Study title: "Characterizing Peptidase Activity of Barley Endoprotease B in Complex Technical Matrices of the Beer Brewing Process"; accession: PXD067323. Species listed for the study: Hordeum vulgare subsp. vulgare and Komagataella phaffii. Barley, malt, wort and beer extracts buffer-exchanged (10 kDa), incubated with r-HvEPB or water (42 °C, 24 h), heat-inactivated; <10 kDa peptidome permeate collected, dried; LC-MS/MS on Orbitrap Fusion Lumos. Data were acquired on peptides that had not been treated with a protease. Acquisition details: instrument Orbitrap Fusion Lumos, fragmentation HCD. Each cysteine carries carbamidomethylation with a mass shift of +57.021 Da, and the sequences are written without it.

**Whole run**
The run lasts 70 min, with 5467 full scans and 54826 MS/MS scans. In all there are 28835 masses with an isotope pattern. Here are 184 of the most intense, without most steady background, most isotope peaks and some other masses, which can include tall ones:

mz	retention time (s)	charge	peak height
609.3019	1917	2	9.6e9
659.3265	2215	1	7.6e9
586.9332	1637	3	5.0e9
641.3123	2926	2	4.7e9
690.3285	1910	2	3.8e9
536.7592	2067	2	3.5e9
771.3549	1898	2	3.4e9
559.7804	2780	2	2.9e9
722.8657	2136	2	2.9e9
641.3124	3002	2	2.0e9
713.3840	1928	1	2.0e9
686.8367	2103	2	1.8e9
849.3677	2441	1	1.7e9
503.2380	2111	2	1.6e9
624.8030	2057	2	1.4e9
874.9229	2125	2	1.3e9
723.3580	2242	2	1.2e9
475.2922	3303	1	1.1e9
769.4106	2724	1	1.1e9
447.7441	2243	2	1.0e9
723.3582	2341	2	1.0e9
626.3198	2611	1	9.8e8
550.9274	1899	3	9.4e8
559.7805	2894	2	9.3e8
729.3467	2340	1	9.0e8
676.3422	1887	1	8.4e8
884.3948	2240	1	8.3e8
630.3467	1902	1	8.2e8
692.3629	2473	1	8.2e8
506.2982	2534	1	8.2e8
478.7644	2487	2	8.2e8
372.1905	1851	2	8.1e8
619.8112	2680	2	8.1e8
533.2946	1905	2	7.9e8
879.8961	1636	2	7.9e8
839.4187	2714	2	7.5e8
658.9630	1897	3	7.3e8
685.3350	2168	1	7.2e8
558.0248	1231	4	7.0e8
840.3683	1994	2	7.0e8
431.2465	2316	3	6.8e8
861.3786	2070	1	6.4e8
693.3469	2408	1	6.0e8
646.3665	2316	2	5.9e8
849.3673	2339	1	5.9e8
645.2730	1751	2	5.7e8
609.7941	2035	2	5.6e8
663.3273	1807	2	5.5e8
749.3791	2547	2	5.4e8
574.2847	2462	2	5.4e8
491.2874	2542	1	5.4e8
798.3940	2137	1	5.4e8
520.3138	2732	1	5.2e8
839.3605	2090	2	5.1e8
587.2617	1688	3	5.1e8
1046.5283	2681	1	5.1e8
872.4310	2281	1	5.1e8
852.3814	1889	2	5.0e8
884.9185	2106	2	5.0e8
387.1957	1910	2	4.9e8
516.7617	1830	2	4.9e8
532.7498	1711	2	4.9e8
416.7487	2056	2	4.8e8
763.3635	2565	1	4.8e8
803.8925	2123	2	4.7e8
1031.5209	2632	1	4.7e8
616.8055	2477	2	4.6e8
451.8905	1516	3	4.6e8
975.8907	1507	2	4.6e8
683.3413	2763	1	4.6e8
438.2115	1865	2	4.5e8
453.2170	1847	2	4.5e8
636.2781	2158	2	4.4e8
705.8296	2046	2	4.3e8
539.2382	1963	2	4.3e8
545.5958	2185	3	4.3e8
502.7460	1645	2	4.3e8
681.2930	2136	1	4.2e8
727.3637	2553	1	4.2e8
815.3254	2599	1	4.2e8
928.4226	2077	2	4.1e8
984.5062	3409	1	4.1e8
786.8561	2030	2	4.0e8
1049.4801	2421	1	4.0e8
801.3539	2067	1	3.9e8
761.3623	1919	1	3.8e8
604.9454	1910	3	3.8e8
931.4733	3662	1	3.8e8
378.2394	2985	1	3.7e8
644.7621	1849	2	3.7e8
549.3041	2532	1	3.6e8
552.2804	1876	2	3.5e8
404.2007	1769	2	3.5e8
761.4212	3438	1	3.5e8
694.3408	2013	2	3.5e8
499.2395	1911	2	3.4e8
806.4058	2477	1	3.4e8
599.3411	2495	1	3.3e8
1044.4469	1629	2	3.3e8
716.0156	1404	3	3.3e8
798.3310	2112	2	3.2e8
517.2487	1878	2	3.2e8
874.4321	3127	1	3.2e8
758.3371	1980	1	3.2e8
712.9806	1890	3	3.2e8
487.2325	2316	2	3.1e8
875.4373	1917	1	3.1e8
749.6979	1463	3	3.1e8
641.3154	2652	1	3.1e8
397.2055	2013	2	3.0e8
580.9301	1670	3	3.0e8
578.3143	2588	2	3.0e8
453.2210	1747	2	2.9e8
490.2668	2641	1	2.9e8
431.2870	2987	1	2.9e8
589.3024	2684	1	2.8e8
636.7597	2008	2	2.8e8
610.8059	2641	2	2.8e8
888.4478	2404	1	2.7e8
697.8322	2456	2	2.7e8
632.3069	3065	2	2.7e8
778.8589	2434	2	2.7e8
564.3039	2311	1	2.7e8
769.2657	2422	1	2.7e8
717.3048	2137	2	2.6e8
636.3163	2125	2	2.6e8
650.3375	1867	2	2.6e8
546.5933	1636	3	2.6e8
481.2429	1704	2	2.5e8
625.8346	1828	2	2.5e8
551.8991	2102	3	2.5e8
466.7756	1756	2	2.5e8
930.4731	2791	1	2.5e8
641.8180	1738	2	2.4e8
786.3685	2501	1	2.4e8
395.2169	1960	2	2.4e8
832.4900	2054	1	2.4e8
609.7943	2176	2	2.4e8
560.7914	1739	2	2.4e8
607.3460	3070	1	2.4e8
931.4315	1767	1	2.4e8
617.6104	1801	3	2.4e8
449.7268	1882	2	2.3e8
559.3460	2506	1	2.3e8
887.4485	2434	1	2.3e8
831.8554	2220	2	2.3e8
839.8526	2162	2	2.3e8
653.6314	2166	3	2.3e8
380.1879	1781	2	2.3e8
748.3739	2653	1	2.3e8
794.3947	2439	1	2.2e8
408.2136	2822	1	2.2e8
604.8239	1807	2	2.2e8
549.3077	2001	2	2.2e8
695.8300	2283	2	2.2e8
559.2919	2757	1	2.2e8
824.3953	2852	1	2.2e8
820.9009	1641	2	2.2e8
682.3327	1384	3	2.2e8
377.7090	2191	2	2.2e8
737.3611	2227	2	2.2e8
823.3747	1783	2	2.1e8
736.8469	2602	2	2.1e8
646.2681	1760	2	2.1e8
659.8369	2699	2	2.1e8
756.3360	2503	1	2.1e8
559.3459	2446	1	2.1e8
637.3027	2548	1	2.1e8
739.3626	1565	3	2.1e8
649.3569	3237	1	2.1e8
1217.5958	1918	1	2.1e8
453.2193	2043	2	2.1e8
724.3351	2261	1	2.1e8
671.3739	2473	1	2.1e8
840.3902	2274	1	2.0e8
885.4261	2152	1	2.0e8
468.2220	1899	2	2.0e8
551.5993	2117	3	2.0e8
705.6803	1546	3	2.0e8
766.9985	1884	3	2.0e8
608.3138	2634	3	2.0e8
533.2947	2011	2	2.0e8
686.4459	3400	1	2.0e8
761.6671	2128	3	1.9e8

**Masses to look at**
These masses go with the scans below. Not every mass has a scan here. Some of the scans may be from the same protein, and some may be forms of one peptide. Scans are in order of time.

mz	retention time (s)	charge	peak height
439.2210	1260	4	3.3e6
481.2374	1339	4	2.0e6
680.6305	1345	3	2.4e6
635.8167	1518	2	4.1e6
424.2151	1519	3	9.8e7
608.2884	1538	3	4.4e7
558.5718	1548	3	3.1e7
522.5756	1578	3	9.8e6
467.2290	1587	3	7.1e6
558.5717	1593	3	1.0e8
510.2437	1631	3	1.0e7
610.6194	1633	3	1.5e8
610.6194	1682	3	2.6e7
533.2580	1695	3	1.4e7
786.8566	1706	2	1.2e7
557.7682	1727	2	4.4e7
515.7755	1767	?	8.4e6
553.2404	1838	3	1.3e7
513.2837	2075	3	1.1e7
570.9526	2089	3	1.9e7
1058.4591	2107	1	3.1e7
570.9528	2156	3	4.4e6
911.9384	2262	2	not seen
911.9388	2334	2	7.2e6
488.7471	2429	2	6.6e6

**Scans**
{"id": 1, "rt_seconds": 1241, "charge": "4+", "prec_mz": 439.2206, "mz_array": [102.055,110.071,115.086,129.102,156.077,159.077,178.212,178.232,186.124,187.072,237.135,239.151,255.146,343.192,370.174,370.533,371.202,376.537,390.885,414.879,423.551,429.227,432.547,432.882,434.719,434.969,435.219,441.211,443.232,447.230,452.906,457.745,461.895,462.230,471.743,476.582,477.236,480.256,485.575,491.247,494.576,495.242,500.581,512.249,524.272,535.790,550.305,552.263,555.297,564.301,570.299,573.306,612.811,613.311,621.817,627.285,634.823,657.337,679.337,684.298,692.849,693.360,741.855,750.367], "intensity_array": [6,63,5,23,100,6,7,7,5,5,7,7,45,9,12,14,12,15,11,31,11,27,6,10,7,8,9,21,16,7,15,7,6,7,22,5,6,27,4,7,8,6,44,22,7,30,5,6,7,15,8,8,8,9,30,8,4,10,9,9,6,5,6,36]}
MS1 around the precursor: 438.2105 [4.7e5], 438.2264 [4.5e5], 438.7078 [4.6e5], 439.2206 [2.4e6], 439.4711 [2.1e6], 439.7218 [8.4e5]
Top candidate: VRDASRAEGKGDAADVH
Reliability: 99%
Source protein: Caleosin (LOC123430511, A0A8I6XDR0, Hordeum vulgare)
Fragment annotation: y1 (156.08), y2 (255.15), y3 (370.17), y4 (441.21), y5 (512.25), y7 (684.30), y14^3 (461.90), b3 (371.20), b6^2 (343.19), b8^2 (443.23), b9^2 (471.74), b10^2 (535.79), b11^2 (564.30), b11^3 (376.54), b12^2 (621.82), b12^3 (414.88), b13^2 (657.34), b14^2 (692.85), b15^2 (750.37), b15^3 (500.58), y2-H2O (237.14), b2-NH3 (239.15), b11-H2O^2 (555.30), b12-H2O^2 (612.81), b15-NH3^2 (741.86), parent-H2O^4 (434.72), parent-NH3^4 (434.97), AS internal (159.08), GK internal (186.12), DA internal (187.07), imm. E (102.06), imm. H (110.07), parent-NH3^4+i (435.22), y14^3+i (462.23), b12-H2O^2+i (613.31)

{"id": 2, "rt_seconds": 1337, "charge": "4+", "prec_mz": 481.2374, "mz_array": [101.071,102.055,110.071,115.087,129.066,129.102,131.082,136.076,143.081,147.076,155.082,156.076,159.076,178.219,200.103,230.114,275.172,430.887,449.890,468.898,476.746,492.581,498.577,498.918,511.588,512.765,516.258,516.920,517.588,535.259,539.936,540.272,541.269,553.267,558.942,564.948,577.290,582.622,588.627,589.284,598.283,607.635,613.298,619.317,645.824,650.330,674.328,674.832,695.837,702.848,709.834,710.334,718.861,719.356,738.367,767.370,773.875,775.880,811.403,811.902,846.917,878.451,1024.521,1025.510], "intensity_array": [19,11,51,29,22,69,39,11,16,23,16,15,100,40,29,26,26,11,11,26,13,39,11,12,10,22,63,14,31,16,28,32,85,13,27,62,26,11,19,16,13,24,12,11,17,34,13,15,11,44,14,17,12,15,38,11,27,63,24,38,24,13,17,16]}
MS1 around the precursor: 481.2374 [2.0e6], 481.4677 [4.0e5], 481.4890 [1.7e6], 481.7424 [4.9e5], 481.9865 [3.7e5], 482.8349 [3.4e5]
Top candidate: TGAAAGGHFQPTREEHKAG
Reliability: 99%
Source protein: Predicted protein (F2CRC9, Hordeum vulgare)
Fragment annotation: y2 (147.08), y3 (275.17), y5 (541.27), y9 (1024.52), y9^2 (512.77), y11^2 (650.33), y12^2 (718.86), y13^3 (498.58), y14^2 (775.88), y14^3 (517.59), y15^2 (811.40), y16^2 (846.92), y16^3 (564.95), y17^3 (588.63), y18^3 (607.64), b2 (159.08), b3 (230.11), y2-H2O (129.07), y13-H2O^2 (738.37), y14-NH3^2 (767.37), a2 (131.08), AA-CO internal (115.09), AA internal (143.08), GAA internal (200.10), PTREE internal (613.30), imm. Q (101.07), imm. E (102.06), imm. H (110.07), y12^2+i (719.36), y15^2+i (811.90)

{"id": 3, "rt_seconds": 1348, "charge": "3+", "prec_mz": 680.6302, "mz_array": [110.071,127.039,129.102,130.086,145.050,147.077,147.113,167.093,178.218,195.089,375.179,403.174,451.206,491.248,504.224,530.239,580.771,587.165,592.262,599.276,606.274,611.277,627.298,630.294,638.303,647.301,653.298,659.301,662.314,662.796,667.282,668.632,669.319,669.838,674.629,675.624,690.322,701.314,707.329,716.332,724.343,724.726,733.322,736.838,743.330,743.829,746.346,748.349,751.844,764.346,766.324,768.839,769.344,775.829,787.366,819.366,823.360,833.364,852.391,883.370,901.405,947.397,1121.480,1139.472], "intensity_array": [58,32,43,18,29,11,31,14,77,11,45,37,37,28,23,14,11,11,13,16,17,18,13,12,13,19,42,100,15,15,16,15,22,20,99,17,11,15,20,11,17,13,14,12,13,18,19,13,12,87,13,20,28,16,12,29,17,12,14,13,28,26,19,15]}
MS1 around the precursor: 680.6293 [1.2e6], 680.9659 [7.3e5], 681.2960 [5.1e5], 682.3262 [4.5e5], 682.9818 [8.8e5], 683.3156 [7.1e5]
Top candidate: [-17.0265]-QPGHTAM[+15.9949]TGTGTHGTDGTGEK
Reliability: 99%
Source protein: a variant or close relative of Predicted protein (F2CRC9, Hordeum vulgare)
Fragment annotation: y1 (147.11), y3^2 (167.09), y5 (491.25), y6 (606.27), y7 (707.33), y8 (764.35), y9 (901.41), y9^2 (451.21), y11^2 (530.24), y12^2 (580.77), y15^2 (733.32), y16^2 (768.84), y17^2 (819.37), y18^3 (592.26), b4 (403.17), b5 (504.22), b8 (823.36), b12 (1139.47), b14^2 (667.28), b20^2 (947.40), y1-H2O (129.10), y1-NH3 (130.09), y8-H2O (746.35), y16-CH4SO^2 (736.84), y17-CH4SO^2 (787.37), b12-H2O (1121.48), b16-H2O^2 (766.32), a4 (375.18), parent-CH4SO^3 (659.30), parent-H2O^3 (674.63), GH internal (195.09), imm. H (110.07), y16^2+i (769.34)

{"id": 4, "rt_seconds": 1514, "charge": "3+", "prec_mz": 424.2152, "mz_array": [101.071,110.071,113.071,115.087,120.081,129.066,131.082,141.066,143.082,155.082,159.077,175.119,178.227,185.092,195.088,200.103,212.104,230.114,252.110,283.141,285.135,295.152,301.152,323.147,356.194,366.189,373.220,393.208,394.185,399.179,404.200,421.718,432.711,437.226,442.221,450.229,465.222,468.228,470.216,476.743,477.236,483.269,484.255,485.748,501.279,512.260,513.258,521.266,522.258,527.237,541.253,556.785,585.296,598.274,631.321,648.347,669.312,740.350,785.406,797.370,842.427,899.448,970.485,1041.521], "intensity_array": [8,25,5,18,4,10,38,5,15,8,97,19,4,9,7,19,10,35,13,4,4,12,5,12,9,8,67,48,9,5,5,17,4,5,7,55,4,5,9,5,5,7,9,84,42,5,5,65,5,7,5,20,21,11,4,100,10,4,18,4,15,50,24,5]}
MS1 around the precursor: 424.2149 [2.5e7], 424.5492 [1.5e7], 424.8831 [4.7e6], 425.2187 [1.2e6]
Compared with scan 2, the neutral mass is about 651.30 Da lighter. Recurring here: that scan's b2 and b3. Moved by the same mass, divided by the ion's charge: scan 2's y9 to 373.22 (y3 here), y12^2 to 393.21 (y6^2 here), y14^2 to 450.23 (y8^2 here), y15^2 to 485.75 (y9^2 here), y16^2 to 521.27 (y10^2 here).
Top candidate: TGAAAGGHFQPTR
Reliability: 99%
Source protein: Predicted protein (F2CRC9, Hordeum vulgare)
Fragment annotation: y1 (175.12), y3 (373.22), y4 (501.28), y5 (648.35), y6 (785.41), y6^2 (393.21), y7 (842.43), y7^2 (421.72), y8 (899.45), y8^2 (450.23), y9 (970.49), y9^2 (485.75), y10 (1041.52), y10^2 (521.27), y11^2 (556.79), y12^2 (585.30), b2 (159.08), b3 (230.11), b4 (301.15), y3-NH3 (356.19), y4-H2O (483.27), y4-NH3 (484.26), y5-NH3 (631.32), y9-H2O^2 (476.74), y9-NH3^2 (477.24), y10-H2O^2 (512.26), b2-H2O (141.07), b3-H2O (212.10), b4-H2O (283.14), a2 (131.08), AA-CO internal (115.09), GA internal (129.07), AA internal (143.08), GH internal (195.09), GAA internal (200.10), GGH internal (252.11), HF internal (285.14), AGGH internal (323.15), GGHF internal (399.18), GHFQ internal (470.22), imm. Q (101.07), imm. H (110.07), imm. F (120.08)

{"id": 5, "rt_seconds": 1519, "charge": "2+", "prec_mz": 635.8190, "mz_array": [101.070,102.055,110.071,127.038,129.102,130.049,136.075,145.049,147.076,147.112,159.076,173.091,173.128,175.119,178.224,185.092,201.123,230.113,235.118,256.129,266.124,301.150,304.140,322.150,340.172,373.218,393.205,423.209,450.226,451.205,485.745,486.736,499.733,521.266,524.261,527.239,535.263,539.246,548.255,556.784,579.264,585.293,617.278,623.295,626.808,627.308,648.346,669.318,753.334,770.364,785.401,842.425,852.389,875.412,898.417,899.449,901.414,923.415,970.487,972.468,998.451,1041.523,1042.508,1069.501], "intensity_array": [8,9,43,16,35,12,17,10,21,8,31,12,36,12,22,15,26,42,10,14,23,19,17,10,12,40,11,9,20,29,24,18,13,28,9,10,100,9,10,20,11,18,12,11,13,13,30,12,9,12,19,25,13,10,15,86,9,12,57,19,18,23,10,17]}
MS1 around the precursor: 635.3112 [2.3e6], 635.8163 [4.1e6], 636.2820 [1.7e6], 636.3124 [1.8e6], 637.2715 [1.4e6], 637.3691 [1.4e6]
Same neutral mass as scan 4, in a different charge state and at about the same time. The peaks in common include scan 4's y8, y8^2, y9, y9^2, y10, y10^2, y11^2 and y12^2.
Top candidate: TGAAAGGHFQPTR
Reliability: 99%
Source protein: Predicted protein (F2CRC9, Hordeum vulgare)
Fragment annotation: y1 (175.12), y3 (373.22), y5 (648.35), y6 (785.40), y6^2 (393.21), y7 (842.43), y8 (899.45), y8^2 (450.23), y9 (970.49), y9^2 (485.75), y10 (1041.52), y10^2 (521.27), y11^2 (556.78), y12^2 (585.29), b2 (159.08), b3 (230.11), b4 (301.15), b8 (623.30), b9 (770.36), b10 (898.42), parent-H2O^2 (626.81), parent-NH3^2 (627.31), imm. Q (101.07), imm. H (110.07)

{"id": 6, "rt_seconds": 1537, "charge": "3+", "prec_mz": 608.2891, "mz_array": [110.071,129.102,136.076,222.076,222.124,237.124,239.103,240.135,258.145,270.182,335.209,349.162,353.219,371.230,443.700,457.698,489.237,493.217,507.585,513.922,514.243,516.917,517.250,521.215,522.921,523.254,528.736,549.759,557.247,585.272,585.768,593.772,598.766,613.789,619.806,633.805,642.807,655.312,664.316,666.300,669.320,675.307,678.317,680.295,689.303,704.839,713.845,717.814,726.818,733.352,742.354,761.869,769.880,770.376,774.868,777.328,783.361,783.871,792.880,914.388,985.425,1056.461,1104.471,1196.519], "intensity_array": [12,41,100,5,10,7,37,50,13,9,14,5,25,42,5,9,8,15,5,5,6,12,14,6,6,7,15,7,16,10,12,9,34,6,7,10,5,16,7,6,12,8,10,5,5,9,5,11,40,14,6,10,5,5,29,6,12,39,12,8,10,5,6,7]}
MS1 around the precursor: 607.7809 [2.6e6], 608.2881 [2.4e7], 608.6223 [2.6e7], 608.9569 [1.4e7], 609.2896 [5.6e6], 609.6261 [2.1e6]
Top candidate: EKLPGGHGDQQHAAGTYG
Reliability: 90%
Source protein: a variant or close relative of Predicted protein (F2CRC9, Hordeum vulgare)
Fragment annotation: y2 (239.10), y11 (1104.47), y15^2 (726.82), y16^2 (783.36), b2 (258.15), b3 (371.23), b12^2 (642.81), b14^2 (713.85), b15^2 (742.35), b16^2 (792.88), y15-H2O^2 (717.81), b2-H2O (240.14), b3-H2O (353.22), b12-H2O^2 (633.81), b13-H2O^2 (669.32), b14-H2O^2 (704.84), b15-H2O^2 (733.35), b16-H2O^2 (783.87), PGGH internal (349.16), imm. H (110.07), imm. Y (136.08)

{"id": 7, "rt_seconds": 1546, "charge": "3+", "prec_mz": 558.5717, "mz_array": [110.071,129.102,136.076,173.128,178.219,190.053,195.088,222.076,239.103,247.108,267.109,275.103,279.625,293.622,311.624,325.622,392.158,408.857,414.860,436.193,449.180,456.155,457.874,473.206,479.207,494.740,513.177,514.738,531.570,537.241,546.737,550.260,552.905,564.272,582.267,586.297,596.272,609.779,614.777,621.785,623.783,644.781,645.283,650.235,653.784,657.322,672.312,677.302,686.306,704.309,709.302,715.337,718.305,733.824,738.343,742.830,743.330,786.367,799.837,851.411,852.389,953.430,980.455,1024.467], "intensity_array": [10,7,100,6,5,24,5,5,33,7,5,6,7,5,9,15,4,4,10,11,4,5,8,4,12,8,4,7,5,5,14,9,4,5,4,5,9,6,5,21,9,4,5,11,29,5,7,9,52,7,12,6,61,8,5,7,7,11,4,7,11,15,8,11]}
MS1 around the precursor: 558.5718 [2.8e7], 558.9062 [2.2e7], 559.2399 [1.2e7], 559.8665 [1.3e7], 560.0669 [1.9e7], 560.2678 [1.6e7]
Top candidate: [+42.0106]-M[+15.9949]EHGHATNRVDEYG
Reliability: 99%
Source protein: Predicted protein (F2CRC9, Hordeum vulgare)
Fragment annotation: y2 (239.10), y6 (738.34), y7 (852.39), y8 (953.43), y9 (1024.47), y11^2 (609.78), y13^2 (742.83), b1 (190.05), b3 (456.16), b4 (513.18), b5 (650.24), b5^2 (325.62), b9^2 (546.74), b10^2 (596.27), b11^2 (653.78), b12^2 (718.31), b13^2 (799.84), y13-H2O^2 (733.82), b3-CH4SO (392.16), b4-CH4SO (449.18), b11-H2O^2 (644.78), b12-H2O^2 (709.30), parent-CH4SO^3 (537.24), HG internal (195.09), EH internal (267.11), imm. H (110.07), imm. Y (136.08), b11-H2O^2+i (645.28), y13^2+i (743.33)

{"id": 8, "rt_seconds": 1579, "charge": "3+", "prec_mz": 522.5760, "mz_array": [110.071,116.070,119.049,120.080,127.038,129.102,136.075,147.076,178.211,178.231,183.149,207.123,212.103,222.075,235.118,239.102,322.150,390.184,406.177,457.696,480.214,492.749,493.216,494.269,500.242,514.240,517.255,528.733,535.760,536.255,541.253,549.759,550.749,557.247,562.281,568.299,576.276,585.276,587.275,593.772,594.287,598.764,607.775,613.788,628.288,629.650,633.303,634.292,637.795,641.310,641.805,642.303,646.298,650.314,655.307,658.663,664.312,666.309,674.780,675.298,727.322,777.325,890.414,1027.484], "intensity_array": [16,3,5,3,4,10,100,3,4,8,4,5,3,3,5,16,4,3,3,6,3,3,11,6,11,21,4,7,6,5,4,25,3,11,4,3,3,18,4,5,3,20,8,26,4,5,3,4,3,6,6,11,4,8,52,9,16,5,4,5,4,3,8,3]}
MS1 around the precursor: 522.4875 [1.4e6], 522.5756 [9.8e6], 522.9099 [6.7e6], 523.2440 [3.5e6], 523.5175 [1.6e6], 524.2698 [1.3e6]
Against scan 6, the neutral mass is about 257.14 Da lighter. Recurring here: scan 6's y2. Moved by the same mass, divided by the ion's charge: that scan's b12^2 to 514.24 (b10^2 here), b14^2 to 585.28 (b12^2 here), b15^2 to 613.79 (b13^2 here), b16^2 to 664.31 (b14^2 here).
Top candidate: LPGGHGDQQHAAGTYG
Reliability: 90%
Source protein: a variant or close relative of Predicted protein (F2CRC9, Hordeum vulgare)
Fragment annotation: y2 (239.10), b7 (634.29), b9 (890.41), b10^2 (514.24), b11^2 (549.76), b12^2 (585.28), b13^2 (613.79), b14^2 (664.31), b12-H2O^2 (576.28), b14-H2O^2 (655.31), a2 (183.15), PGG internal (212.10), imm. H (110.07), imm. Y (136.08)

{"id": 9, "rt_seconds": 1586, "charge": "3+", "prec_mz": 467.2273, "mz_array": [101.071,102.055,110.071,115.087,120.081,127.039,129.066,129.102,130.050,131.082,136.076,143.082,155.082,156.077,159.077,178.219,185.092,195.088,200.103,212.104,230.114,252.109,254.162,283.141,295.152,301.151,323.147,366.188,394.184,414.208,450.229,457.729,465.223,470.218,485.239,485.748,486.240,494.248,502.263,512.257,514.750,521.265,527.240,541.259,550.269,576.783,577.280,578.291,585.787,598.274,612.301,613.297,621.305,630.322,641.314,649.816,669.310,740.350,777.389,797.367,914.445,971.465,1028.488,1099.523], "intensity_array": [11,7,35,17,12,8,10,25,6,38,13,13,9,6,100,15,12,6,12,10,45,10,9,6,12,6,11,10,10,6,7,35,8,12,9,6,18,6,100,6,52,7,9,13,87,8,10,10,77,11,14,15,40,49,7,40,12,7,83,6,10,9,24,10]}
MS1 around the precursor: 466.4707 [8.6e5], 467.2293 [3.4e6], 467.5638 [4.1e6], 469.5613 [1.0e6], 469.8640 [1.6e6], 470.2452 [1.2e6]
Compared with scan 4, the neutral mass is about 129.04 Da heavier. Shared peaks include that scan's b2, b3 and b4. Moved by the same mass, divided by the ion's charge: that scan's y3 to 502.26 (y4 here), y4 to 630.32 (y5 here), y5 to 777.39 (y6 here), y6 to 914.45 (y7 here), y6^2 to 457.73 (y7^2 here).
Top candidate: TGAAAGGHFQPTRE
Reliability: 99%
Source protein: Predicted protein (F2CRC9, Hordeum vulgare)
Fragment annotation: y4 (502.26), y5 (630.32), y6 (777.39), y7 (914.45), y7^2 (457.73), y8 (971.47), y9 (1028.49), y9^2 (514.75), y10 (1099.52), y10^2 (550.27), y11^2 (585.79), y12^2 (621.31), y13^2 (649.82), b2 (159.08), b3 (230.11), b4 (301.15), y1-H2O (130.05), y4-NH3 (485.24), y5-NH3 (613.30), y10-H2O^2 (541.26), y11-H2O^2 (576.78), b3-H2O (212.10), b4-H2O (283.14), a2 (131.08), AA-CO internal (115.09), GA internal (129.07), AA internal (143.08), GH internal (195.09), GAA internal (200.10), GGH internal (252.11), AGGH internal (323.15), GHFQ internal (470.22), imm. Q (101.07), imm. E (102.06), imm. H (110.07), imm. F (120.08), y11-H2O^2+i (577.28)

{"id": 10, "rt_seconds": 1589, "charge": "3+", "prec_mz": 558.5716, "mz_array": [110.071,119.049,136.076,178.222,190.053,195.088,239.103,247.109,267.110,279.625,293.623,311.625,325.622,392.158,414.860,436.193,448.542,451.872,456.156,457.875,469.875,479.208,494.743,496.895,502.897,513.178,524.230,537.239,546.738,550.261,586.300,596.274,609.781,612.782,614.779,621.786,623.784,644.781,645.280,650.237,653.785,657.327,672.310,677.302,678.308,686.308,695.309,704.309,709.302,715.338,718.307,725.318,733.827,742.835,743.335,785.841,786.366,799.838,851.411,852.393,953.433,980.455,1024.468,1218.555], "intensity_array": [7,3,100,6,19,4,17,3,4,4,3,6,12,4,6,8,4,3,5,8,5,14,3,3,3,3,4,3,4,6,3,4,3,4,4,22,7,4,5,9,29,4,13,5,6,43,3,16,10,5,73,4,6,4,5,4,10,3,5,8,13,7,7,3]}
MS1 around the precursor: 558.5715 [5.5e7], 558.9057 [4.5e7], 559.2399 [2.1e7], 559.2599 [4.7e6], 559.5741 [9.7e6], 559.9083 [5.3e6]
The same precursor as scan 7. Recurring here: that scan's b12^2, b13^2, y2, y7, y8, y9, y11^2 and y13^2.
Top candidate: [+42.0106]-M[+15.9949]EHGHATNRVDEYG
Reliability: 99%
Source protein: Predicted protein (F2CRC9, Hordeum vulgare)
Fragment annotation: y2 (239.10), y7 (852.39), y8 (953.43), y9 (1024.47), y11 (1218.56), y11^2 (609.78), y12^2 (678.31), y13^2 (742.84), b1 (190.05), b3 (456.16), b4 (513.18), b5 (650.24), b5^2 (325.62), b9^2 (546.74), b10^2 (596.27), b11^2 (653.79), b12^2 (718.31), b13^2 (799.84), y13-H2O^2 (733.83), b3-CH4SO (392.16), b11-H2O^2 (644.78), b12-H2O^2 (709.30), parent-CH4SO^3 (537.24), HG internal (195.09), EH internal (267.11), imm. H (110.07), imm. Y (136.08), b11-H2O^2+i (645.28), y13^2+i (743.34)

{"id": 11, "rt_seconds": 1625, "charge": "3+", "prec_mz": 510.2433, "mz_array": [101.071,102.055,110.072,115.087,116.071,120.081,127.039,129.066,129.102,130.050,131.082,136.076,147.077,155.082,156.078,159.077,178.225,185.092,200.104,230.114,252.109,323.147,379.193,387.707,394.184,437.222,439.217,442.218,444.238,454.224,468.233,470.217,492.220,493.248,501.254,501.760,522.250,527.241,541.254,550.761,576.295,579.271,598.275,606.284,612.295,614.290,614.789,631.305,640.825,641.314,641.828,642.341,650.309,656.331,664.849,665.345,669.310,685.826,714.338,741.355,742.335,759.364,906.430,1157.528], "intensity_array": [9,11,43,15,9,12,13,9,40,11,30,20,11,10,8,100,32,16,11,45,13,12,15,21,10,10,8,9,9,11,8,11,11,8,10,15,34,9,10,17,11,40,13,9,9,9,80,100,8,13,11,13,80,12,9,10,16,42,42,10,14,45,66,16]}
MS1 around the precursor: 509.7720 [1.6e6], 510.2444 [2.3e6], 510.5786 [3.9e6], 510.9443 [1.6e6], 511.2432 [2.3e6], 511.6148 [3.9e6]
Against scan 9, this peptide measures about 129.05 Da heavier. The peaks in common include scan 9's b2 and b3. Moved by the same mass, divided by the ion's charge: that scan's y4 to 631.31 (y5 here), y5 to 759.36 (y6 here), y6 to 906.43 (y7 here), y7^2 to 522.25 (y8^2 here), y9 to 1157.53 (y10 here).
Top candidate: TGAAAGGHFQPTREE
Reliability: 99%
Source protein: Predicted protein (F2CRC9, Hordeum vulgare)
Fragment annotation: y5 (631.31), y6 (759.36), y7 (906.43), y8^2 (522.25), y9^2 (550.76), y10 (1157.53), y10^2 (579.27), y11^2 (614.79), y12^2 (650.31), y13^2 (685.83), y14^2 (714.34), b2 (159.08), b3 (230.11), y1-H2O (130.05), y6-H2O (741.36), y6-NH3 (742.34), a2 (131.08), GA internal (129.07), GAA internal (200.10), GGH internal (252.11), AGGH internal (323.15), GHFQ internal (470.22), imm. Q (101.07), imm. E (102.06), imm. H (110.07), imm. F (120.08)

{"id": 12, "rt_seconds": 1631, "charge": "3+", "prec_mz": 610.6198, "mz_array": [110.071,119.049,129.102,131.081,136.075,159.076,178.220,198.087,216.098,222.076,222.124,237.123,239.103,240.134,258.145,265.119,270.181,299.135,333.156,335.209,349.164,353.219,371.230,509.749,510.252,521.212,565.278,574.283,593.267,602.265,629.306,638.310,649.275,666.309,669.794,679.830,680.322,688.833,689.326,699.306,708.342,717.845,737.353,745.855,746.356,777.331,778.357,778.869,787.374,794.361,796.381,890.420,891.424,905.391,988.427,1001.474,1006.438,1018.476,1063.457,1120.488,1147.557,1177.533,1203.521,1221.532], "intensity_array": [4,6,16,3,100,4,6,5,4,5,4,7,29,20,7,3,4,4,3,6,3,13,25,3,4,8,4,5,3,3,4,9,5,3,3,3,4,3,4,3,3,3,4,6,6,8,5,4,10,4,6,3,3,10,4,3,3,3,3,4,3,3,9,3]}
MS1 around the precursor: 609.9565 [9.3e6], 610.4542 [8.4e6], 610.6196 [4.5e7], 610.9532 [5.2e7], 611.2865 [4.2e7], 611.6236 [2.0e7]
Top candidate: EKLPGGHGDQQQTGGTYG
Reliability: 99%
Source protein: Predicted protein (F2CRC9, Hordeum vulgare)
Fragment annotation: y2 (239.10), b2 (258.15), b3 (371.23), b9 (891.42), b10^2 (510.25), b11 (1147.56), b11^2 (574.28), b12^2 (638.31), b13^2 (688.83), b15^2 (745.86), b16^2 (796.38), b2-H2O (240.13), b3-H2O (353.22), b10-H2O (1001.47), b11-H2O^2 (565.28), b12-H2O^2 (629.31), b13-H2O^2 (679.83), b13-NH3^2 (680.32), b14-H2O^2 (708.34), b16-H2O^2 (787.37), TG-CO internal (131.08), TG internal (159.08), TGG-H2O internal (198.09), TGG internal (216.10), TY-CO internal (237.12), TY internal (265.12), PGGH internal (349.16), PGGHGD internal (521.21), imm. H (110.07), imm. Y (136.08), b15^2+i (746.36)

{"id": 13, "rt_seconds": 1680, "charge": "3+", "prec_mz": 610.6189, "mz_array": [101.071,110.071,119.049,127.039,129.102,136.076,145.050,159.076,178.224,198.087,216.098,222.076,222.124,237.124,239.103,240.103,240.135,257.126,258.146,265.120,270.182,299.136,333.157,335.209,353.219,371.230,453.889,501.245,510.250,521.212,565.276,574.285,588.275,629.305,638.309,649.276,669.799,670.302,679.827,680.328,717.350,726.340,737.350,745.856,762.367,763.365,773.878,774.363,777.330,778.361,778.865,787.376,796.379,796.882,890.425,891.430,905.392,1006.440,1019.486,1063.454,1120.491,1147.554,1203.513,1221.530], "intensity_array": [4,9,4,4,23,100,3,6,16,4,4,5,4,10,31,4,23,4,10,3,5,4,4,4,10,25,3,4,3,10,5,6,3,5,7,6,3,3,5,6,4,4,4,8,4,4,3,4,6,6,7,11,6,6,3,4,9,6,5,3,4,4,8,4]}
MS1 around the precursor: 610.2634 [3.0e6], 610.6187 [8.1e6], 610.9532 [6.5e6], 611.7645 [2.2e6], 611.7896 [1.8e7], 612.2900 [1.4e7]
The same precursor as scan 12. Shared peaks include that scan's b9, b10^2, b11, b11^2, b12^2, b15^2, b16^2 and y2.
Top candidate: EKLPGGHGDQQQTGGTYG
Reliability: 99%
Source protein: Predicted protein (F2CRC9, Hordeum vulgare)
Fragment annotation: y2 (239.10), b2 (258.15), b3 (371.23), b9 (891.43), b10 (1019.49), b10^2 (510.25), b11 (1147.55), b11^2 (574.29), b12^2 (638.31), b14^2 (717.35), b15^2 (745.86), b16^2 (796.38), b2-H2O (240.14), b3-H2O (353.22), b10-H2O^2 (501.25), b11-H2O^2 (565.28), b12-H2O^2 (629.31), b13-H2O^2 (679.83), b16-H2O^2 (787.38), TG internal (159.08), TGG-H2O internal (198.09), TGG internal (216.10), TY-CO internal (237.12), QQ internal (257.13), TY internal (265.12), PGGHGD internal (521.21), imm. Q (101.07), imm. H (110.07), imm. Y (136.08), b13-H2O^2+i (680.33), b16^2+i (796.88)

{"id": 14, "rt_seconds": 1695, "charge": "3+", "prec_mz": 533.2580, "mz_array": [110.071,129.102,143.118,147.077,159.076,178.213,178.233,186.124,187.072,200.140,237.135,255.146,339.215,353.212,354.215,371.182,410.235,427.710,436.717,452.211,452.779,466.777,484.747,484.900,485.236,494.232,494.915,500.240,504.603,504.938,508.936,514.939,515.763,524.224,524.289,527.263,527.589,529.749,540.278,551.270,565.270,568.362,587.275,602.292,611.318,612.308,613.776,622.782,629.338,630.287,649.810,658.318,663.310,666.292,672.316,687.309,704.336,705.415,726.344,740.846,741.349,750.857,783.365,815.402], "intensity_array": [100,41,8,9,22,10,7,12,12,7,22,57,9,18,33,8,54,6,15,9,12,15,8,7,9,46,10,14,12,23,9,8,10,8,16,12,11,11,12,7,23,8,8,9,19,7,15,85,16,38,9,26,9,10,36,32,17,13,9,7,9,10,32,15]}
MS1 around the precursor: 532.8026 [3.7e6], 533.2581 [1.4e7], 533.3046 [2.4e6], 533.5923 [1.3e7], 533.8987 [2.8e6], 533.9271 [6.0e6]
Top candidate: DASRAEGKGDAADVHV
Reliability: 99%
Source protein: Caleosin (LOC123430511, A0A8I6XDR0, Hordeum vulgare)
Fragment annotation: y2 (255.15), y3 (354.22), y5 (540.28), y6 (611.32), y7 (726.34), y8 (783.37), y10^2 (484.75), y15^3 (494.92), b2 (187.07), b6 (630.29), b7 (687.31), b8 (815.40), b9^2 (436.72), b10^2 (494.23), b11^2 (529.75), b12^2 (565.27), b13^2 (622.78), b14^2 (672.32), b15^2 (740.85), y2-H2O (237.14), b9-H2O^2 (427.71), b13-H2O^2 (613.78), b14-H2O^2 (663.31), a2 (159.08), a6 (602.29), parent-NH3^3 (527.59), GK internal (186.12), imm. H (110.07), b15^2+i (741.35)

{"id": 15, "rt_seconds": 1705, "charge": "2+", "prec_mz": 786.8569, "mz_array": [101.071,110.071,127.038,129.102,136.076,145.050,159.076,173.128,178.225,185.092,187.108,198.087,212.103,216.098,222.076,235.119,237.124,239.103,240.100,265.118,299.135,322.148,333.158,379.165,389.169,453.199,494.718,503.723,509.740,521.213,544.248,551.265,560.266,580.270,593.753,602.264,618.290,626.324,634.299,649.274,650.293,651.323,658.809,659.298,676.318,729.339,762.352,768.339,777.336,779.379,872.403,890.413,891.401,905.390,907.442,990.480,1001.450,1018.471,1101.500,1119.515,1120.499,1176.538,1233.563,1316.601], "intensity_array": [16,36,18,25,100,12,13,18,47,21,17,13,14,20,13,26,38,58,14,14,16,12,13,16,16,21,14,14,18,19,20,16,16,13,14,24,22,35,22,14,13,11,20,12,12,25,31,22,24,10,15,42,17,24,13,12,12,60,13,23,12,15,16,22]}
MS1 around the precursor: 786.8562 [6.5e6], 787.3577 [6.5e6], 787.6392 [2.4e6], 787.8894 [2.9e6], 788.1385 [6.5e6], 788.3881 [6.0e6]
Compared with scan 13, the neutral mass is about 257.14 Da lighter. Shared peaks include that scan's y2. Shifted by that mass, divided by the ion's charge: that scan's b9 to 634.30 (b7 here), b10 to 762.35 (b8 here), b11 to 890.41 (b9 here), b12^2 to 509.74 (b10^2 here).
Top candidate: LPGGHGDQQQTGGTYG
Reliability: 99%
Source protein: Predicted protein (F2CRC9, Hordeum vulgare)
Fragment annotation: y2 (239.10), b7 (634.30), b8 (762.35), b9 (890.41), b10 (1018.47), b10^2 (509.74), b11 (1119.52), b11^2 (560.27), b12 (1176.54), b13 (1233.56), y4-H2O (379.17), b9-H2O (872.40), b10-NH3 (1001.45), b11-H2O (1101.50), b11-H2O^2 (551.27), b12-NH3^2 (580.27), b14-H2O (1316.60), b14-H2O^2 (658.81), b14-NH3^2 (659.30), a10 (990.48), TG internal (159.08), TGG-H2O internal (198.09), PGG internal (212.10), TGG internal (216.10), TY-CO internal (237.12), TY internal (265.12), PGGHGD internal (521.21), imm. Q (101.07), imm. H (110.07), imm. Y (136.08)

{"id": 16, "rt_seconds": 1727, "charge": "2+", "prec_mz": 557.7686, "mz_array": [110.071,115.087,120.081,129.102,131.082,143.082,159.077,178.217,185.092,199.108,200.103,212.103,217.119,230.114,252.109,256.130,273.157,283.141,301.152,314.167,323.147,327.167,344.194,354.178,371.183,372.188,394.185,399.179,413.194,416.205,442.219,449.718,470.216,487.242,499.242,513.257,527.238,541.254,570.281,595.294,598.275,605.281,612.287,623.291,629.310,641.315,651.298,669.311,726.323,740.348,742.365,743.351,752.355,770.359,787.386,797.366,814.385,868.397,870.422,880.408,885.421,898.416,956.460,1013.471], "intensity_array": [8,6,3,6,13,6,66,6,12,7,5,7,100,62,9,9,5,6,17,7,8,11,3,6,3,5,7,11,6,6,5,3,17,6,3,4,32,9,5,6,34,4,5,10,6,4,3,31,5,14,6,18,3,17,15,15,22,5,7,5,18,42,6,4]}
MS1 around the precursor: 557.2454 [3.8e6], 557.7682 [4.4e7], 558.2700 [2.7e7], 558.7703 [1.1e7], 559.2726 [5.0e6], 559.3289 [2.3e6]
Relative to scan 5, the neutral mass is about 156.10 Da lighter. The peaks in common include scan 5's b2, b3, b4, b8, b9 and b10. Moved by the same mass: scan 5's y3 to 217.12 (y2 here), y6 to 629.31 (y5 here), y8 to 743.35 (y7 here), y9 to 814.39 (y8 here), y10 to 885.42 (y9 here).
Top candidate: TGAAAGGHFQPT
Reliability: 99%
Source protein: Predicted protein (F2CRC9, Hordeum vulgare)
Fragment annotation: y2 (217.12), y5 (629.31), y7 (743.35), y8 (814.39), y9 (885.42), y10 (956.46), b2 (159.08), b3 (230.11), b4 (301.15), b5 (372.19), b8 (623.29), b9 (770.36), b10 (898.42), y2-H2O (199.11), y3-H2O (327.17), y7-NH3 (726.32), y8-NH3 (797.37), y8-NH3^2 (399.18), y9-NH3 (868.40), y10-NH3^2 (470.22), b3-H2O (212.10), b4-H2O (283.14), b5-H2O (354.18), b8-H2O (605.28), b9-H2O (752.36), b10-H2O (880.41), a2 (131.08), a4 (273.16), a5 (344.19), a8 (595.29), a9 (742.37), a10 (870.42), AA-CO internal (115.09), AA internal (143.08), GAA internal (200.10), GGH internal (252.11), AGGH internal (323.15), HFQ internal (413.19), imm. H (110.07), imm. F (120.08)

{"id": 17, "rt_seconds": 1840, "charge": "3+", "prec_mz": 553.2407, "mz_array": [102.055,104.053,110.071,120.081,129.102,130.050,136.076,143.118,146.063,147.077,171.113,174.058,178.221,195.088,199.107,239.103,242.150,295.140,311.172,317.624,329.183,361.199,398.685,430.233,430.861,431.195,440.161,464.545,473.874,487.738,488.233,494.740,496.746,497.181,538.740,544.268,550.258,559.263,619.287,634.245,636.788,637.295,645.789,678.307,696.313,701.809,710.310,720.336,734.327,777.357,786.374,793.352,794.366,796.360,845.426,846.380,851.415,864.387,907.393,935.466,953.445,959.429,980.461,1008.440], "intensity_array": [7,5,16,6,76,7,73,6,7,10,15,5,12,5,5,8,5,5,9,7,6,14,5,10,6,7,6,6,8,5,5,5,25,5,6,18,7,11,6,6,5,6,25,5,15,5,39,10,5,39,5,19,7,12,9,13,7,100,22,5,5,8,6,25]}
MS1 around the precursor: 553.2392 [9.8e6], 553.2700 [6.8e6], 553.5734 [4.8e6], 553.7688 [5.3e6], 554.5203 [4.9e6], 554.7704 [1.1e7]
Relative to scan 10, the neutral mass is about 15.99 Da lighter. Recurring here: that scan's y2, y8 and y12^2. Shifted by that mass, divided by the ion's charge: scan 10's b1 to 174.06, b3 to 440.16, b4 to 497.18, b5 to 634.25, b5^2 to 317.62.
Top candidate: [+42.0106]-MEHGHATNRVDEYG
Reliability: 99%
Source protein: Predicted protein (F2CRC9, Hordeum vulgare)
Fragment annotation: y2 (239.10), y8 (953.45), y12^2 (678.31), b1 (174.06), b3 (440.16), b4 (497.18), b5 (634.25), b5^2 (317.62), b9^2 (538.74), b11^2 (645.79), b12^2 (710.31), y6-H2O (720.34), y13-NH3^2 (734.33), b11-H2O^2 (636.79), a1 (146.06), imm. E (102.06), imm. M (104.05), imm. H (110.07), imm. Y (136.08), b11-H2O^2+i (637.30)

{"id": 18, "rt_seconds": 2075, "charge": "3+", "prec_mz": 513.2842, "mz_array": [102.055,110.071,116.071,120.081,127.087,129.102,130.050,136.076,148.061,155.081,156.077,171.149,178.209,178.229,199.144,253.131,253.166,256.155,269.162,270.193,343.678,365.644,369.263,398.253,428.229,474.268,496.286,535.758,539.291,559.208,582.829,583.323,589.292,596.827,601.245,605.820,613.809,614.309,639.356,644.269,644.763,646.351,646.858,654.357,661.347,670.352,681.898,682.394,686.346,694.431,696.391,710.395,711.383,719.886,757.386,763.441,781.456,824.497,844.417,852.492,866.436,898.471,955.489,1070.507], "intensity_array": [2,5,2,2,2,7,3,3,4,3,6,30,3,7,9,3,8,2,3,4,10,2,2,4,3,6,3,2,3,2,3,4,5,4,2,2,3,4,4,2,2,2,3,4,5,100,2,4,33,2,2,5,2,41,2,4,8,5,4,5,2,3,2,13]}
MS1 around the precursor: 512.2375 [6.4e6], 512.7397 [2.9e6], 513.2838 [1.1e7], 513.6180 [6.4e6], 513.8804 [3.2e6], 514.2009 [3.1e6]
Top candidate: VVLRPESAPDRAVE
Reliability: 99%
Source protein: Predicted protein (LOC123402866, F2CSZ7, Hordeum vulgare)
Fragment annotation: y1 (148.06), y4 (474.27), y5 (589.29), y6 (686.35), y6^2 (343.68), y7 (757.39), y8 (844.42), y10 (1070.51), y10^2 (535.76), y11^2 (613.81), y12^2 (670.35), y13^2 (719.89), b2 (199.14), b6 (694.43), b7 (781.46), b8 (852.49), y1-H2O (130.05), y12-H2O^2 (661.35), b7-H2O (763.44), a2 (171.15), a8 (824.50), LR internal (270.19), VLR internal (369.26), LRPE internal (496.29), PDRAV internal (539.29), imm. E (102.06), y11^2+i (614.31)

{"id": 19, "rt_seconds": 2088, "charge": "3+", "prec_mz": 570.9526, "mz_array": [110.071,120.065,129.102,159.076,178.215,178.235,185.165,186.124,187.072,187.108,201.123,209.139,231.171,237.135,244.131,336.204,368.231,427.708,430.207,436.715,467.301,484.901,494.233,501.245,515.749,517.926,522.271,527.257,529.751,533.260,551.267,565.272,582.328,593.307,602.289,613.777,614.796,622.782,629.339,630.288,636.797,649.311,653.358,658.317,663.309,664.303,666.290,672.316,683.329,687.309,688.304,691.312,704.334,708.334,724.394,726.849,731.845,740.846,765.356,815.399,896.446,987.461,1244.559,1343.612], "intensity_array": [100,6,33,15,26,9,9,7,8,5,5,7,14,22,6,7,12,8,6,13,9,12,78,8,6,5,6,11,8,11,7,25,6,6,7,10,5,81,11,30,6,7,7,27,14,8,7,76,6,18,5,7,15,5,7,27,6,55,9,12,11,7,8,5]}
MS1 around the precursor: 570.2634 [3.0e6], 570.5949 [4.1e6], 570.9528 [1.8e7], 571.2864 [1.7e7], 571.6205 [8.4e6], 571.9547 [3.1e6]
Compared with scan 14, the neutral mass is about 113.08 Da heavier. Recurring here: scan 14's b8, b9^2, b10^2, b11^2, b12^2, b13^2, b14^2 and b15^2. Moved by the same mass: scan 14's y2 to 368.23 (y3 here), y3 to 467.30 (y4 here), y5 to 653.36 (y6 here), y6 to 724.39 (y7 here), y8 to 896.45 (y9 here).
Top candidate: DASRAEGKGDAADVHVL
Reliability: 99%
Source protein: Caleosin (LOC123430511, A0A8I6XDR0, Hordeum vulgare)
Fragment annotation: y2 (231.17), y3 (368.23), y4 (467.30), y5 (582.33), y6 (653.36), y7 (724.39), y9 (896.45), b2 (187.07), b4 (430.21), b5 (501.25), b6 (630.29), b7 (687.31), b8 (815.40), b9^2 (436.72), b10 (987.46), b10^2 (494.23), b11^2 (529.75), b12^2 (565.27), b13 (1244.56), b13^2 (622.78), b14 (1343.61), b14^2 (672.32), b15^2 (740.85), b9-H2O^2 (427.71), b13-H2O^2 (613.78), b14-H2O^2 (663.31), b15-H2O^2 (731.85), a2 (159.08), a6 (602.29), GK internal (186.12), VH-CO internal (209.14), VH internal (237.14), VHV internal (336.20), imm. H (110.07)

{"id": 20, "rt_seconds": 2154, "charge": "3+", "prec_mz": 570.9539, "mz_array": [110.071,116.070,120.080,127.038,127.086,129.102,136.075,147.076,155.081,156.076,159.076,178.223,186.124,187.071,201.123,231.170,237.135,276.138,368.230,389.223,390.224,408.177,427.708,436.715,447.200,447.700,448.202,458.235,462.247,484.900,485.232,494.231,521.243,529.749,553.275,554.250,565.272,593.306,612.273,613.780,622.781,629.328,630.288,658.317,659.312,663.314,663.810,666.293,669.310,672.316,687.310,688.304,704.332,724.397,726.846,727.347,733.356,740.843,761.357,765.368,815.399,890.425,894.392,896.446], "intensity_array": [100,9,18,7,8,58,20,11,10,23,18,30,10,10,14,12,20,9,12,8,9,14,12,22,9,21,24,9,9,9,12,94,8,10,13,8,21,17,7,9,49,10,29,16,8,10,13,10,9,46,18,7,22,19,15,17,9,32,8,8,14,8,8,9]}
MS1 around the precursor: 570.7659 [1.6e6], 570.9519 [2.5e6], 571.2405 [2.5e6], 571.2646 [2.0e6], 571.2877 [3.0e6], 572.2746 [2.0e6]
Same precursor as scan 19. The peaks in common include scan 19's b12^2, b13^2, b14^2, b15^2, y2, y3, y7 and y9.
Top candidate: DASRAEGKGDAADVHVL
Reliability: 99%
Source protein: Caleosin (LOC123430511, A0A8I6XDR0, Hordeum vulgare)
Fragment annotation: y2 (231.17), y3 (368.23), y7 (724.40), y9 (896.45), b2 (187.07), b6 (630.29), b7 (687.31), b8 (815.40), b9^2 (436.72), b10^2 (494.23), b11^2 (529.75), b12^2 (565.27), b13^2 (622.78), b14^2 (672.32), b15^2 (740.84), b6-H2O (612.27), b9-H2O^2 (427.71), b10-H2O^2 (485.23), b11-NH3^2 (521.24), b13-H2O^2 (613.78), b14-H2O^2 (663.31), b14-NH3^2 (663.81), a2 (159.08), a7 (659.31), GK internal (186.12), VH internal (237.14), imm. H (110.07)

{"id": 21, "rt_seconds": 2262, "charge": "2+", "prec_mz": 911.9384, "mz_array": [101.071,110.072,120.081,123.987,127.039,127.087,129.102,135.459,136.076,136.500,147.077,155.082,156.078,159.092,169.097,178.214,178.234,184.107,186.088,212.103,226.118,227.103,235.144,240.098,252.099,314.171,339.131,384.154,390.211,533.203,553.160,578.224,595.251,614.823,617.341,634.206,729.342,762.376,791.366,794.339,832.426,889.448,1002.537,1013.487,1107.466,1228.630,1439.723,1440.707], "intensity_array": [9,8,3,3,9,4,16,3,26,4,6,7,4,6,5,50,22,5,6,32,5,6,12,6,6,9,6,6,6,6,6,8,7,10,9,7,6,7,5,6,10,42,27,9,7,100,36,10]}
Top candidate: DGPNPNPEIGNTGGLSRQ
Reliability: 90%
Source protein: 4-hydroxy-7-methoxy-3-oxo-3,4-dihydro-2H-1,4-benzoxazin-2-yl glucosidebeta-D-glucosidase (LOC123424957, A0A8I6WH69, Hordeum vulgare)
Fragment annotation: y1 (147.08), y3 (390.21), y6 (617.34), y8 (832.43), y9 (889.45), y10 (1002.54), y12 (1228.63), y12^2 (614.82), y14 (1439.72), b4 (384.15), b6 (595.25), b3-H2O (252.10), b6-NH3 (578.22), GP-CO internal (127.09), GP internal (155.08), PN-CO internal (184.11), PN internal (212.10), PE internal (227.10), imm. Q (101.07)

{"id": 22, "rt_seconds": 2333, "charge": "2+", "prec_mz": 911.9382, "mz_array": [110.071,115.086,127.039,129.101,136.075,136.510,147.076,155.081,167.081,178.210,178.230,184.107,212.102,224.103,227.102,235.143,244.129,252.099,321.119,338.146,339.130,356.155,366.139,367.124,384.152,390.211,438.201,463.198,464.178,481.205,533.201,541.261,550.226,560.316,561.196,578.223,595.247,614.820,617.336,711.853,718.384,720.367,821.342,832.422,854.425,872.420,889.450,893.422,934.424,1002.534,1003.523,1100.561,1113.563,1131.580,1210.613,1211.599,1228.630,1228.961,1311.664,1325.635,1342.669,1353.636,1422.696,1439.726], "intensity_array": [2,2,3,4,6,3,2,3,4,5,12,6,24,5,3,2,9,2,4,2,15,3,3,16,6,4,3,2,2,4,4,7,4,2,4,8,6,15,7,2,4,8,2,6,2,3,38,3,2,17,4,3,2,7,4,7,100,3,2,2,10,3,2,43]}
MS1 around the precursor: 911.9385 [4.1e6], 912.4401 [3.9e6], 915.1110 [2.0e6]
The same precursor as scan 21. Shared peaks include that scan's y3, y6, y8, y9, y10, y12, y12^2 and y14.
Top candidate: DGPNPNPEIGNTGGLSRQ
Reliability: 99%
Source protein: 4-hydroxy-7-methoxy-3-oxo-3,4-dihydro-2H-1,4-benzoxazin-2-yl glucosidebeta-D-glucosidase (LOC123424957, A0A8I6WH69, Hordeum vulgare)
Fragment annotation: y1 (147.08), y3 (390.21), y5 (560.32), y6 (617.34), y7 (718.38), y8 (832.42), y9 (889.45), y10 (1002.53), y11 (1131.58), y12 (1228.63), y12^2 (614.82), y13 (1342.67), y14 (1439.73), y14^2 (720.37), y17^2 (854.43), b4 (384.15), b5 (481.21), b6 (595.25), b8 (821.34), b9 (934.42), y9-NH3 (872.42), y11-H2O (1113.56), y12-H2O (1210.61), y12-NH3 (1211.60), y13-NH3 (1325.64), y14-NH3 (1422.70), y14-NH3^2 (711.85), b3-H2O (252.10), b4-H2O (366.14), b4-NH3 (367.12), b5-H2O (463.20), b5-NH3 (464.18), b6-NH3 (578.22), a4 (356.16), GP internal (155.08), PN-CO internal (184.11), PN internal (212.10), PE internal (227.10), PNPE internal (438.20)

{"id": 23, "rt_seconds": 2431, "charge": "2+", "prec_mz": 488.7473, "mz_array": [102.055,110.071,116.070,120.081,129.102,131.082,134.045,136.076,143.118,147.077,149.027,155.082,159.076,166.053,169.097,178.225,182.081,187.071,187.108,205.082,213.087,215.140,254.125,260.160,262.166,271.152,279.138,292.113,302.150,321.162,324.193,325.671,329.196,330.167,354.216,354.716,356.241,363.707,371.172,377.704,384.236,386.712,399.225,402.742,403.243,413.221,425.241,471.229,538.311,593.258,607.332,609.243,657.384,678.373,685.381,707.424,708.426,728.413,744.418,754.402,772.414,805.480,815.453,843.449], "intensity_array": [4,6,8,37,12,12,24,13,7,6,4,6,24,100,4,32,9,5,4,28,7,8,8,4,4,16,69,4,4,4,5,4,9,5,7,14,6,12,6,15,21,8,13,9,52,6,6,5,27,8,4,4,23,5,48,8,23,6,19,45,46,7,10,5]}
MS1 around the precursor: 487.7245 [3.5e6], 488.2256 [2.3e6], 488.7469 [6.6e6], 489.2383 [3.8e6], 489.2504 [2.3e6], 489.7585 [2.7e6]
Top candidate: NRLPGFSAD
Reliability: 95%
Source protein: 4-hydroxy-7-methoxy-3-oxo-3,4-dihydro-2H-1,4-benzoxazin-2-yl glucosidebeta-D-glucosidase (LOC123424957, A0A8I6WH69, Hordeum vulgare)
Fragment annotation: y1 (134.05), y2 (205.08), y3 (292.11), y6 (593.26), b2 (271.15), b3 (384.24), b5 (538.31), b6 (685.38), b7 (772.41), b7^2 (386.71), b8 (843.45), y2-H2O (187.07), b2-NH3 (254.13), b7-H2O (754.40), b7-H2O^2 (377.70), b8-H2O^2 (413.22), a3 (356.24), a6 (657.38), a7 (744.42), a8 (815.45), PGF internal (302.15), imm. F (120.08)

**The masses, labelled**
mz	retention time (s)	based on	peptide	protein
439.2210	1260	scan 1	VRDASRAEGKGDAADVH	Caleosin (A0A8I6XDR0)
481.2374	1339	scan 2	TGAAAGGHFQPTREEHKAG	Predicted protein (F2CRC9)
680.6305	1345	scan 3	[-17.0265]-QPGHTAM[+15.9949]TGTGTHGTDGTGEK	a variant or close relative of Predicted protein (F2CRC9)
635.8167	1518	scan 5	TGAAAGGHFQPTR	Predicted protein (F2CRC9)
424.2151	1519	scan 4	TGAAAGGHFQPTR	Predicted protein (F2CRC9)
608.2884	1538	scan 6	EKLPGGHGDQQHAAGTYG	a variant or close relative of Predicted protein (F2CRC9)
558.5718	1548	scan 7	[+42.0106]-M[+15.9949]EHGHATNRVDEYG	Predicted protein (F2CRC9)
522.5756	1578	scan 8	LPGGHGDQQHAAGTYG	a variant or close relative of Predicted protein (F2CRC9)
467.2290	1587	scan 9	TGAAAGGHFQPTRE	Predicted protein (F2CRC9)
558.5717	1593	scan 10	[+42.0106]-M[+15.9949]EHGHATNRVDEYG	Predicted protein (F2CRC9)
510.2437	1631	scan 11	TGAAAGGHFQPTREE	Predicted protein (F2CRC9)
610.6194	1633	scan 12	EKLPGGHGDQQQTGGTYG	Predicted protein (F2CRC9)
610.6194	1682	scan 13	EKLPGGHGDQQQTGGTYG	Predicted protein (F2CRC9)
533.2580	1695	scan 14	DASRAEGKGDAADVHV	Caleosin (A0A8I6XDR0)
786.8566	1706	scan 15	LPGGHGDQQQTGGTYG	Predicted protein (F2CRC9)
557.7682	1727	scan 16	TGAAAGGHFQPT	Predicted protein (F2CRC9)
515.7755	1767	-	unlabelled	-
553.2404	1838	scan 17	[+42.0106]-MEHGHATNRVDEYG	Predicted protein (F2CRC9)
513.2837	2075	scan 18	VVLRPESAPDRAVE	Predicted protein (F2CSZ7)
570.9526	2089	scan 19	DASRAEGKGDAADVHVL	Caleosin (A0A8I6XDR0)
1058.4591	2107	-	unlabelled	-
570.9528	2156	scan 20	DASRAEGKGDAADVHVL	Caleosin (A0A8I6XDR0)
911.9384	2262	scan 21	DGPNPNPEIGNTGGLSRQ	4-hydroxy-7-methoxy-3-oxo-3,4-dihydro-2H-1,4-benzoxazin-2-yl glucosidebeta-D-glucosidase (A0A8I6WH69)
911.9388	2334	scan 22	DGPNPNPEIGNTGGLSRQ	4-hydroxy-7-methoxy-3-oxo-3,4-dihydro-2H-1,4-benzoxazin-2-yl glucosidebeta-D-glucosidase (A0A8I6WH69)
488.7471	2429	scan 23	NRLPGFSAD	4-hydroxy-7-methoxy-3-oxo-3,4-dihydro-2H-1,4-benzoxazin-2-yl glucosidebeta-D-glucosidase (A0A8I6WH69)

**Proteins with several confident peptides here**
- Scans 1, 14, 19 and 20: 3 peptides of Caleosin (LOC123430511, A0A8I6XDR0, Hordeum vulgare). These scans cover residues 10-28 of its 301 residues.
- Scans 2, 3, 4, 5, 6, 7, 8, 9, 10, 11, 12, 13, 15, 16 and 17: 11 peptides of Predicted protein (F2CRC9, Hordeum vulgare) or of its close relatives.
- Scans 21, 22 and 23: 2 peptides of 4-hydroxy-7-methoxy-3-oxo-3,4-dihydro-2H-1,4-benzoxazin-2-yl glucosidebeta-D-glucosidase (LOC123424957, A0A8I6WH69, Hordeum vulgare). These scans cover residues 26-43 and 320-328 of its 510 residues.